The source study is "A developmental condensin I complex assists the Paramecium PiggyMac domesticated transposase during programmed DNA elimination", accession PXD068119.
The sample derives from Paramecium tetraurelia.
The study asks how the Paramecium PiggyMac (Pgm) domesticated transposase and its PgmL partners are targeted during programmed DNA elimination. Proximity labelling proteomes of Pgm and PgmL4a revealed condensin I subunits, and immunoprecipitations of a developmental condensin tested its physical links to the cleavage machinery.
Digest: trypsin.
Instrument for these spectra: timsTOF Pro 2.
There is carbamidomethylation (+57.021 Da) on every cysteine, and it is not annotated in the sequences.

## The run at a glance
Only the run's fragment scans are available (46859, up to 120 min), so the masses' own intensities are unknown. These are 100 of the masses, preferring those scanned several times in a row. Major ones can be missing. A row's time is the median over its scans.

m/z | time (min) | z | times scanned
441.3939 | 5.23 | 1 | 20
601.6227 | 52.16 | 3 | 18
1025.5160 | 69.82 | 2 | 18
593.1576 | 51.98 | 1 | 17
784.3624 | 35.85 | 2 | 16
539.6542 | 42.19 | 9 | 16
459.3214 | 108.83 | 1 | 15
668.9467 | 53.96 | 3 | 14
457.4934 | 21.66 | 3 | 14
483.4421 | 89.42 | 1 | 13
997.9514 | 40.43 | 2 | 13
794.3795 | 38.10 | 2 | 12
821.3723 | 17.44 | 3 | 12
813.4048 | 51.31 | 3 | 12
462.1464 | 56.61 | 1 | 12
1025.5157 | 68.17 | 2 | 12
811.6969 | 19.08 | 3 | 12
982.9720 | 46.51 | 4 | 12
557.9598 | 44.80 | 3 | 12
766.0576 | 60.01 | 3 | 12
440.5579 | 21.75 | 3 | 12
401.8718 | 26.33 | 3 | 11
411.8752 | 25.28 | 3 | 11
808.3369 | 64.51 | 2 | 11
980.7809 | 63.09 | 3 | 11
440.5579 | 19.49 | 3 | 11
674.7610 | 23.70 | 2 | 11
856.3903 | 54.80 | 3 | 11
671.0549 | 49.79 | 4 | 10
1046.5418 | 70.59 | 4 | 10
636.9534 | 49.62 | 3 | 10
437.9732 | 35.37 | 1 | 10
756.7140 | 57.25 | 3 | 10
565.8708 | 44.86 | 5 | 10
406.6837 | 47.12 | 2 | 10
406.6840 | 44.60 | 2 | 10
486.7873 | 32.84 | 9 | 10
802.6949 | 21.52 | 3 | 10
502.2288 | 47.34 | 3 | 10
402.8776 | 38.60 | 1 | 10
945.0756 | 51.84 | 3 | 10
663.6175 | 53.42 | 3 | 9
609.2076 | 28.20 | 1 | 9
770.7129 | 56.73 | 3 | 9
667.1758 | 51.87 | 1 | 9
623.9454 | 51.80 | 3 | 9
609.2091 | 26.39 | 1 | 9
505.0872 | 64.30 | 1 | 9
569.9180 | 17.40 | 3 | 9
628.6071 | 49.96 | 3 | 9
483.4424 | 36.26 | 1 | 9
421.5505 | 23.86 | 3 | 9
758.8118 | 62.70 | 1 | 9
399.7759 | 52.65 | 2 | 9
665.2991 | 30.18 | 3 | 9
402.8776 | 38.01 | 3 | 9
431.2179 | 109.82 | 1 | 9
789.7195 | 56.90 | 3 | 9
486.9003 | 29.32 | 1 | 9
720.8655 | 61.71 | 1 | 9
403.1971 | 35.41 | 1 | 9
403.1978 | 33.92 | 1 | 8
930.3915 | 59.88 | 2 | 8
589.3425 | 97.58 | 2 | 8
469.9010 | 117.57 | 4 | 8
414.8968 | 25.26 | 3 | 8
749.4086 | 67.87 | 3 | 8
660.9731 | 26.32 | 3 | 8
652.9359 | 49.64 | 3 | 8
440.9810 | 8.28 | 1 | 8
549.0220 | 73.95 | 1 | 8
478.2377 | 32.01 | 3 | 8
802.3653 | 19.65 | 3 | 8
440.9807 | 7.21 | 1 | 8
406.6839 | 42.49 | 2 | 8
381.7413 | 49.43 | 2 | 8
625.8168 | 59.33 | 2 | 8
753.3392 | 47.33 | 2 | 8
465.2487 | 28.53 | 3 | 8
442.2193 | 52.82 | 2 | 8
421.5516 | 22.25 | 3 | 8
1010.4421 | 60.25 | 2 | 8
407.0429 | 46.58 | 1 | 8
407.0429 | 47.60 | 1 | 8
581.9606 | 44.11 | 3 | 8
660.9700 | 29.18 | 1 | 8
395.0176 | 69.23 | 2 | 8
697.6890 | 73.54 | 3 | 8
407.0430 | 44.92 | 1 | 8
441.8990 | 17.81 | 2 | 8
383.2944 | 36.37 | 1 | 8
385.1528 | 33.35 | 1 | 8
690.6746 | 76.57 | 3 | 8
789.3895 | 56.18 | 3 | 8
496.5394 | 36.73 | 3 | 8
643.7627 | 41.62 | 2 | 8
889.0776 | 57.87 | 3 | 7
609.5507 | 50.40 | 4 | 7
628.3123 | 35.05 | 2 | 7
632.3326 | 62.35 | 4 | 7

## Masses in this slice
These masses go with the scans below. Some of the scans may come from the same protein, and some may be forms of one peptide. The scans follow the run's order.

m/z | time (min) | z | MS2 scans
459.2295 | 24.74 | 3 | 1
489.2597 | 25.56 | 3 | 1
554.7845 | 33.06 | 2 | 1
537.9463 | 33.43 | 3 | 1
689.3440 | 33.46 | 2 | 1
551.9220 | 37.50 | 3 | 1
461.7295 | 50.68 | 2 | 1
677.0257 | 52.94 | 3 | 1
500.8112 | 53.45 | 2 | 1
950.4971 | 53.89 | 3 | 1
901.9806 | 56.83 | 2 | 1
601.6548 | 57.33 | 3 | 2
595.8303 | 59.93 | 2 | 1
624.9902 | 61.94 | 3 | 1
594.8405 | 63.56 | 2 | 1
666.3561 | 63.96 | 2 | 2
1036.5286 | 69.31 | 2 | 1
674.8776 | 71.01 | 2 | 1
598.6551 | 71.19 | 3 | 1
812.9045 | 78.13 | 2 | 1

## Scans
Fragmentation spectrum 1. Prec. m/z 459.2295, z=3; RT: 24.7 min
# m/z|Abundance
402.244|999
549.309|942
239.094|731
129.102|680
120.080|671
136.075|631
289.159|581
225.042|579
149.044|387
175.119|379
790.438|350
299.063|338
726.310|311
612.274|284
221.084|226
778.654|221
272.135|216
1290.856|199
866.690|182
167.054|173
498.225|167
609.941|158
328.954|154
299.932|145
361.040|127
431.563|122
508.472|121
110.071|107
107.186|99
Peptide: DRPENNTFLNR
Confidence: very high, 99%
Next best: n/a
Protein: Uncharacterized protein (GSPATT00032965001, A0BX46)
Ions assigned:
120.080 → Imm-F
175.119 → y1
272.135 → b2
289.159 → y2
402.244 → y3
498.225 → b4
549.309 → y4
612.274 → b5
726.310 → b6

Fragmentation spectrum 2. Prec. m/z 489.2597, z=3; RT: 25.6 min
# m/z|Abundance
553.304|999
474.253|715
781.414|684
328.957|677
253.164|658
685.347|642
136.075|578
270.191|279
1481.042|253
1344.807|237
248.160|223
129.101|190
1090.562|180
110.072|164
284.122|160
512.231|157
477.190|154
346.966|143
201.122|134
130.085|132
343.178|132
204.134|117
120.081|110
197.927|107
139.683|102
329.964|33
Peptide: LRPGEIDPNPETK
Confidence: high, 90%
Next best: n/a
Protein: Uncharacterized protein (GSPATT00021821001, A0E036)
Ions assigned:
129.101 → y1-H2O
130.085 → y1-NH3
248.160 → y2
253.164 → b2-NH3
270.191 → b2
284.122 → internal-PGE
343.178 → y6++
474.253 → y4
512.231 → internal-PGEID
553.304 → b5
685.347 → y6
781.414 → b7

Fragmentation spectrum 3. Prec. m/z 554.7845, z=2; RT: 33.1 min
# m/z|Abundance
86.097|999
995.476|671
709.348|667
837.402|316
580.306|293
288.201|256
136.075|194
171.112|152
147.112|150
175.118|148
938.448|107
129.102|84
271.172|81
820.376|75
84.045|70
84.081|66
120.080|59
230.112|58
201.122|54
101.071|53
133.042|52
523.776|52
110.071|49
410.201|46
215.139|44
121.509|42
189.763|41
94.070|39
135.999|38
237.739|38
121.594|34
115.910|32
Peptide: IGTQEYELR
Confidence: very high, 99%
Next best: n/a
Protein: Uncharacterized protein (GSPATT00029681001, A0BKI3)
Ions assigned:
84.045 → Imm-E-H2O
86.097 → Imm-L/I
101.071 → Imm-Q
136.075 → Imm-Y
171.112 → b2
175.118 → y1
230.112 → internal-TQ
271.172 → y2-NH3
288.201 → y2
410.201 → y6-H2O++
580.306 → y4
709.348 → y5
820.376 → y6-NH3
837.402 → y6
938.448 → y7
995.476 → y8

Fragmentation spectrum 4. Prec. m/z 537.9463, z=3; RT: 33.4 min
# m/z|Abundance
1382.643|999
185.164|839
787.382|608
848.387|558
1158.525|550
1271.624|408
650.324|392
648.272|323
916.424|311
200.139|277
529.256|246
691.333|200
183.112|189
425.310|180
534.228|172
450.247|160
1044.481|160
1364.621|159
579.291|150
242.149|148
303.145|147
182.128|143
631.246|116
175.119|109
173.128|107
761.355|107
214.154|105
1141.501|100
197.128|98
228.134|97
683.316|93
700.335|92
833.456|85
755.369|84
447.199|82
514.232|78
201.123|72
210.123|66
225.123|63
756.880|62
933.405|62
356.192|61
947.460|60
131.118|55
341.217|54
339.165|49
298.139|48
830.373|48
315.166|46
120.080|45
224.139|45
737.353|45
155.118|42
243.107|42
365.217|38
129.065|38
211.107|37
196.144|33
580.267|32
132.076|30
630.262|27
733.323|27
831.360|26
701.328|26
Peptide: VIQLNQEHAEFQR
Confidence: very high, 99%
Next best: n/a
Protein: Trichocyst matrix protein T1-B (T1B, Q27180)
Ions assigned:
120.080 → Imm-F
175.119 → y1
185.164 → a2
200.139 → internal-LN-CO
214.154 → internal-IQ-CO
228.134 → internal-LN
242.149 → internal-IQ
243.107 → internal-NQ
341.217 → b3
356.192 → internal-QLN
450.247 → y3
514.232 → y8-NH3++
579.291 → y4
650.324 → y5
691.333 → y11-H2O++
700.335 → y11++
756.880 → y12++
787.382 → y6
916.424 → y7
1044.481 → y8
1141.501 → y9-NH3
1158.525 → y9
1382.643 → y11-NH3

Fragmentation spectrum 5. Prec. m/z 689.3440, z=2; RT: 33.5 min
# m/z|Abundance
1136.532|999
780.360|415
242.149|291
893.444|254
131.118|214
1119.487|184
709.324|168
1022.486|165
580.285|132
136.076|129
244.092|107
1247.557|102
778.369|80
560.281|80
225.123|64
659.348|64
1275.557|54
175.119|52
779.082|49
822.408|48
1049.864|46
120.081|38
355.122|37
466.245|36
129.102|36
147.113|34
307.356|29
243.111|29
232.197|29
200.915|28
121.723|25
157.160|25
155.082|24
Peptide: LQNELAENAGYR
Confidence: very high, 99%
Next best: n/a
Protein: Uncharacterized protein (GSPATT00029681001, A0BKI3)
Ions assigned:
136.076 → Imm-Y
175.119 → y1
225.123 → b2-NH3
242.149 → b2
244.092 → internal-NE
580.285 → y5
709.324 → y6
780.360 → y7
893.444 → y8
1022.486 → y9
1136.532 → y10
1247.557 → y11-NH3

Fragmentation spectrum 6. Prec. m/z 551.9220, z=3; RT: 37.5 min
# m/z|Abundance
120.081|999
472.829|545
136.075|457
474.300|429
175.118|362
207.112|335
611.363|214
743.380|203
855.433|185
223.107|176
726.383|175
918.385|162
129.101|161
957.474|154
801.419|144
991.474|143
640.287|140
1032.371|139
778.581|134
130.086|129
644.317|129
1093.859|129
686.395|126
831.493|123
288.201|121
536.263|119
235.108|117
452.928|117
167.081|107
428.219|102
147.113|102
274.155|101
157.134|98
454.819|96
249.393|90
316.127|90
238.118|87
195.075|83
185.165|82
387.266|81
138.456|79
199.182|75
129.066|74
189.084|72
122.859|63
Peptide: QGFSYDTEDHSVIR
Confidence: very high, 99%
Next best: n/a
Protein: Alpha N-terminal protein methyltransferase 1 (GSPATT00030451001, A0BMP8)
Ions assigned:
120.081 → Imm-F
136.075 → Imm-Y
175.118 → y1
207.112 → internal-FS-CO
235.108 → internal-FS
288.201 → y2
316.127 → b3-NH3
387.266 → y3
428.219 → y7++
474.300 → y4
536.263 → y9++
611.363 → y5
726.383 → y6
855.433 → y7

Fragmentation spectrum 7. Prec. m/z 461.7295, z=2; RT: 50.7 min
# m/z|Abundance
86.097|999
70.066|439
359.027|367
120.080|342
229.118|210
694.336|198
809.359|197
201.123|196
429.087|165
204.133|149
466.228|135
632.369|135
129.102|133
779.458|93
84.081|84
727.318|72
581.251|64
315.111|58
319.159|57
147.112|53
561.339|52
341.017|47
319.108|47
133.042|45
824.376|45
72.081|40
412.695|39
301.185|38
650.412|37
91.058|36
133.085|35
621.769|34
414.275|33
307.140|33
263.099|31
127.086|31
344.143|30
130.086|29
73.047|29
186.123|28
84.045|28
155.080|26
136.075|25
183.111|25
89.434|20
Peptide: IDLDFDGK
Confidence: very high, 99%
Next best: n/a
Protein: VWFA domain-containing protein (GSPATT00036494001, A0CA97)
Ions assigned:
84.081 → Imm-K-NH3
86.097 → Imm-L/I
120.080 → Imm-F
129.102 → y1-H2O
130.086 → y1-NH3
147.112 → y1
186.123 → y2-H2O
201.123 → a2
204.133 → y2
229.118 → b2
263.099 → internal-DF
319.159 → y3
344.143 → internal-DLD
466.228 → y4
581.251 → y5
694.336 → y6
809.359 → y7

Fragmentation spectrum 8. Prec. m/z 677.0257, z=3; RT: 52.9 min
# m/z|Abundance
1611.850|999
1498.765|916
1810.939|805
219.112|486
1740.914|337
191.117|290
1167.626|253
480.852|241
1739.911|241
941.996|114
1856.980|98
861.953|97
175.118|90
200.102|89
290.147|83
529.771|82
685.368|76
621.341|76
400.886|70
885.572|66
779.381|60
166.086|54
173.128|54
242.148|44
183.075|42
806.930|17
Peptide: FAAQLEQLQENIAQNRR
Confidence: high, 90%
Next best: n/a
Protein: Trichocyst matrix protein T1-B (T1B, Q27180)
Ions assigned:
175.118 → y1
191.117 → a2
200.102 → internal-AQ
219.112 → b2
242.148 → internal-QL
290.147 → b3
621.341 → y10++
685.368 → y11++
861.953 → y14-NH3++
1498.765 → y12
1611.850 → y13
1739.911 → y14
1740.914 → y14 isotope
1810.939 → y15

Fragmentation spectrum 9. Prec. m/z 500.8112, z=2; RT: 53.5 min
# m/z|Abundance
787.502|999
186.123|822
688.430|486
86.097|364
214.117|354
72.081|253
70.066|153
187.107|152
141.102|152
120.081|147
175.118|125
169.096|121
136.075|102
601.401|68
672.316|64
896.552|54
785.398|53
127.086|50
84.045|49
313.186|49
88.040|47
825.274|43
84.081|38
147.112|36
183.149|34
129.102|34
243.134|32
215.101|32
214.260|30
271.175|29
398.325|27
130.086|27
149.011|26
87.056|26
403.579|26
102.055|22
Peptide: NVVSSIILR
Confidence: high, 95%
Next best: n/a
Protein: VWFA domain-containing protein (GSPATT00036494001, A0CA97)
Ions assigned:
72.081 → Imm-V
86.097 → Imm-L/I
87.056 → a1
169.096 → internal-VS-H2O
175.118 → y1
186.123 → a2
187.107 → internal-VS
214.117 → b2
271.175 → y2-NH3
313.186 → b3
601.401 → y5
688.430 → y6
787.502 → y7

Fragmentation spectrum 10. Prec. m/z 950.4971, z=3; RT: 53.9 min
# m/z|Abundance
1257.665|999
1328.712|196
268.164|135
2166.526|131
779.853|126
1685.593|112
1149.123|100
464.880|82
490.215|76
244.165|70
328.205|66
Peptide: TTDATPAPAPVTTTPVAPTTSTPVAASTPK
Confidence: low, 60%
Next best: n/a
Protein: H15 domain-containing protein (GSPATT00035813001, A0C7B6), if the peptide is right
Ions assigned:
244.165 → y2
268.164 → internal-APV
490.215 → b5
1257.665 → y13
1328.712 → y14

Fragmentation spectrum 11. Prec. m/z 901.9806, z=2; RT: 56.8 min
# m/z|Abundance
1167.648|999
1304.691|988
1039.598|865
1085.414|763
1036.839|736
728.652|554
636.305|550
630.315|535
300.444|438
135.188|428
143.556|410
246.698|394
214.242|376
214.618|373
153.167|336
Peptide: ELNAAHQALDLLNQPR
Confidence: low, 60%
Next best: n/a
Protein: Trichocyst matrix protein T1-B (T1B, Q27180), if the peptide is right
Ions assigned:
636.305 → b6
1039.598 → y9
1167.648 → y10
1304.691 → y11

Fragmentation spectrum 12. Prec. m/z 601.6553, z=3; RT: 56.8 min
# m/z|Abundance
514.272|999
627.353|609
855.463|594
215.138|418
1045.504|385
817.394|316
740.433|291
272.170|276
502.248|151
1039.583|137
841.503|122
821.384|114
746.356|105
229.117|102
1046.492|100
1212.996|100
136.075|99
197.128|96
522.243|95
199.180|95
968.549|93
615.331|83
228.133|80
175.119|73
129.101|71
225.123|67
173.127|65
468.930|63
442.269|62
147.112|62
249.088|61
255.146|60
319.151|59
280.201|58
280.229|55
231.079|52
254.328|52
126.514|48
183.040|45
Peptide: ELNAAHQALDLLNQPR
Confidence: very high, 99%
Next best: n/a
Protein: Trichocyst matrix protein T1-B (T1B, Q27180)
Ions assigned:
175.119 → y1
215.138 → a2
225.123 → b2-H2O
228.133 → internal-LN
229.117 → internal-LD
255.146 → y2-NH3
272.170 → y2
514.272 → y4
627.353 → y5
740.433 → y6
746.356 → b7-H2O
817.394 → b8-H2O
855.463 → y7
968.549 → y8
1039.583 → y9
1045.504 → b10-H2O
1046.492 → b10-NH3

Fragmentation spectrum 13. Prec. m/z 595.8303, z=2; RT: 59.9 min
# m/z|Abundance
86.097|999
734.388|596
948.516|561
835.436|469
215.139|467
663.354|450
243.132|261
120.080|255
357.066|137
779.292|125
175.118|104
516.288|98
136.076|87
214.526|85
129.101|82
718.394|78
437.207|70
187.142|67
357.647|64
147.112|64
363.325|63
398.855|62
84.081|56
Peptide: EILTAFNNLR
Confidence: very high, 99%
Next best: n/a
Protein: Trichocyst matrix protein T1-B (T1B, Q27180)
Ions assigned:
86.097 → Imm-L/I
120.080 → Imm-F
175.118 → y1
215.139 → a2
243.132 → b2
516.288 → y4
663.354 → y5
734.388 → y6
835.436 → y7
948.516 → y8

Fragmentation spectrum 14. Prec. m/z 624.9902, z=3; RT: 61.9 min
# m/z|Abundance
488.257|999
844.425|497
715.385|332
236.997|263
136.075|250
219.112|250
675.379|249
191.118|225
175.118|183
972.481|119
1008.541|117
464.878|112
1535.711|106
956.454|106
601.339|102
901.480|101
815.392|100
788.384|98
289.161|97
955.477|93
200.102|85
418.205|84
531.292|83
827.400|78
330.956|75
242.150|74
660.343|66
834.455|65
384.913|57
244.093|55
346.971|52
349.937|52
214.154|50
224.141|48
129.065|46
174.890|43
Peptide: FAAQLEQLQENIAQNR
Confidence: very high, 99%
Next best: n/a
Protein: Trichocyst matrix protein T1-B (T1B, Q27180)
Ions assigned:
175.118 → y1
191.118 → a2
200.102 → internal-AQ
214.154 → internal-QL-CO
219.112 → b2
242.150 → internal-QL
244.093 → internal-EN
289.161 → y2
418.205 → b4
488.257 → y4
531.292 → b5
601.339 → y5
660.343 → b6
715.385 → y6
788.384 → b7
827.400 → y7-NH3
844.425 → y7
901.480 → b8
972.481 → y8

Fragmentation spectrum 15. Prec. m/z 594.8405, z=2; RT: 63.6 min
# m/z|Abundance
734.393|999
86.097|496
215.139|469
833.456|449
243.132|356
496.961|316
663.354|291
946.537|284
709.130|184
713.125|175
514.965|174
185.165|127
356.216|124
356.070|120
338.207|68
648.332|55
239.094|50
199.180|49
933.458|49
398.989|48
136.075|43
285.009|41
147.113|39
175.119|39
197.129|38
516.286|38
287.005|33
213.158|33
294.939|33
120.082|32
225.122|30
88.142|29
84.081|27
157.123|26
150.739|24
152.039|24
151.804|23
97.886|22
Peptide: EILVAFNNLR
Confidence: very high, 99%
Next best: n/a
Protein: a variant or close relative of Trichocyst matrix protein T1-B (T1B, Q27180)
Ions assigned:
86.097 → Imm-L/I
120.082 → Imm-F
175.119 → y1
185.165 → internal-LV-CO
213.158 → internal-LV
215.139 → a2
225.122 → b2-H2O
243.132 → b2
338.207 → b3-H2O
356.216 → b3
516.286 → y4
663.354 → y5
734.393 → y6
833.456 → y7
946.537 → y8

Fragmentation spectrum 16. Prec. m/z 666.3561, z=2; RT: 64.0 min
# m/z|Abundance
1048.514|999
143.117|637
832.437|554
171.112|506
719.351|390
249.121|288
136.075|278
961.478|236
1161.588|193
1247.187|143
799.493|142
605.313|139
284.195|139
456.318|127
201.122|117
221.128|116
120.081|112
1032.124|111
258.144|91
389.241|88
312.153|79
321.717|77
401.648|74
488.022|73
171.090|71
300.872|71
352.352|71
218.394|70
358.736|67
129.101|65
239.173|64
Peptide: GILSELNSEIEK
Confidence: very high, 99%
Next best: n/a
Protein: a variant or close relative of Trichocyst matrix protein T1-B (T1B, Q27180)
Ions assigned:
129.101 → y1-H2O
143.117 → a2
171.112 → b2
201.122 → internal-LS
258.144 → y2-H2O
284.195 → b3
389.241 → y3
605.313 → y5
719.351 → y6
832.437 → y7
961.478 → y8
1048.514 → y9
1161.588 → y10

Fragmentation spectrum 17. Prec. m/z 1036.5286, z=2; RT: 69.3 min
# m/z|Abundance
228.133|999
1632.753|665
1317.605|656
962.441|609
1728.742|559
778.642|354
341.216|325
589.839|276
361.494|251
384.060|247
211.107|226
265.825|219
Peptide: VQLVDSLNQLTADEAEAQK
Confidence: high, 90%
Next best: n/a
Protein: Trichocyst matrix protein T1-B (T1B, Q27180)
Ions assigned:
211.107 → b2-NH3
228.133 → b2
341.216 → b3
962.441 → y9
1317.605 → y12
1632.753 → y15

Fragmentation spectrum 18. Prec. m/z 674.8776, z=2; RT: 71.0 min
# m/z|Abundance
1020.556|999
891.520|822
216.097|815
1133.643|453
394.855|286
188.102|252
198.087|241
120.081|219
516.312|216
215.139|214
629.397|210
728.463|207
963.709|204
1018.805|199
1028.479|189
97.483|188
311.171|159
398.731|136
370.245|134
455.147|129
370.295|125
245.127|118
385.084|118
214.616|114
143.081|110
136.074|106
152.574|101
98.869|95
Peptide: NTIEYVIQQLK
Confidence: very high, 99%
Next best: n/a
Protein: VWFA domain-containing protein (GSPATT00036494001, A0CA97)
Ions assigned:
136.074 → Imm-Y
188.102 → a2
198.087 → b2-H2O
215.139 → internal-TI
216.097 → b2
311.171 → b3-H2O
370.245 → y3-H2O
516.312 → y4
629.397 → y5
728.463 → y6
891.520 → y7
1020.556 → y8
1133.643 → y9

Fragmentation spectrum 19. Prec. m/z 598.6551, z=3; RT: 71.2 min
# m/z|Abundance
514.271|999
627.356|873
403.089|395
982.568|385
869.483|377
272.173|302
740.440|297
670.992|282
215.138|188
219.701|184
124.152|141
Peptide: EINAANQALELLNQPR
Confidence: high, 90%
Next best: n/a
Protein: a variant or close relative of Trichocyst matrix protein T1-B (T1B, Q27180)
Ions assigned:
215.138 → a2
272.173 → y2
514.271 → y4
627.356 → y5
740.440 → y6
869.483 → y7
982.568 → y8

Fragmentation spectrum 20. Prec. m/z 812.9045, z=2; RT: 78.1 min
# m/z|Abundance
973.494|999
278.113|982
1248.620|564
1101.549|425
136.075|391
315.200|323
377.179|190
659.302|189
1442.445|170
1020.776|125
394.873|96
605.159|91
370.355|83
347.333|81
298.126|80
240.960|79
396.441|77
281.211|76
Peptide: YNVFGAPFEGLDPAK
Confidence: high, 90%
Next best: n/a
Protein: Uncharacterized protein (GSPATT00032965001, A0BX46)
Ions assigned:
136.075 → Imm-Y
278.113 → b2
315.200 → y3
377.179 → b3
659.302 → internal-PFEGLD
973.494 → y9
1101.549 → y11
1248.620 → y12

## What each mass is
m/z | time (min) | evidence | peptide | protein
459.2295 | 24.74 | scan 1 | DRPENNTFLNR | Uncharacterized protein (A0BX46)
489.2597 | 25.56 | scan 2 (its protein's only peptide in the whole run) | LRPGEIDPNPETK | Uncharacterized protein (A0E036) (rests on one peptide)
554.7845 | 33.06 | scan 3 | IGTQEYELR | Uncharacterized protein (A0BKI3)
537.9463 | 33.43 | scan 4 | VIQLNQEHAEFQR | T1B
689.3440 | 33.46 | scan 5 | LQNELAENAGYR | Uncharacterized protein (A0BKI3)
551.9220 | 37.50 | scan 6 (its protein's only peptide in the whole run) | QGFSYDTEDHSVIR | Alpha N-terminal protein methyltransferase 1 (A0BMP8) (rests on one peptide)
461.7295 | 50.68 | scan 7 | IDLDFDGK | VWFA domain-containing protein (A0CA97)
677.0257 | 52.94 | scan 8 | FAAQLEQLQENIAQNRR | T1B
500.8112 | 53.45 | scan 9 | NVVSSIILR | VWFA domain-containing protein (A0CA97)
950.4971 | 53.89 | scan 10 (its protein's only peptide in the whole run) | TTDATPAPAPVTTTPVAPTTSTPVAASTPK (uncertain) | H15 domain-containing protein (A0C7B6), if the peptide is right (rests on one peptide)
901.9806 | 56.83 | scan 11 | ELNAAHQALDLLNQPR (uncertain) | T1B, if the peptide is right
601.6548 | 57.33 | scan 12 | ELNAAHQALDLLNQPR | T1B
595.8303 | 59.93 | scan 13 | EILTAFNNLR | T1B
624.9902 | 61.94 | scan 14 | FAAQLEQLQENIAQNR | T1B
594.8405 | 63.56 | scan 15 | EILVAFNNLR | a variant or close relative of T1B
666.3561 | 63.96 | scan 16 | GILSELNSEIEK | a variant or close relative of T1B
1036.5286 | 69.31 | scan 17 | VQLVDSLNQLTADEAEAQK | T1B
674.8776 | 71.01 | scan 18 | NTIEYVIQQLK | VWFA domain-containing protein (A0CA97)
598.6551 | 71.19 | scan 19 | EINAANQALELLNQPR | a variant or close relative of T1B
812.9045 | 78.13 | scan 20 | YNVFGAPFEGLDPAK | Uncharacterized protein (A0BX46)

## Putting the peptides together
- Scans 1 and 20: 2 peptides of Uncharacterized protein (GSPATT00032965001, A0BX46). These scans cover residues 22-36 and 218-228 of its 235 residues.
- Scans 3 and 5: 2 peptides of Uncharacterized protein (GSPATT00029681001, A0BKI3). These scans cover residues 62-70 and 115-126 of its 723 residues.
- Scans 4, 8, 12, 13, 14, 15, 16, 17 and 19: 9 peptides of Trichocyst matrix protein T1-B (T1B, Q27180) or of its close relatives. Scan 11 may belong here too.
- Scans 7, 9 and 18: 3 peptides of VWFA domain-containing protein (GSPATT00036494001, A0CA97). These scans cover residues 329-339, 462-469 and 492-500 of its 508 residues.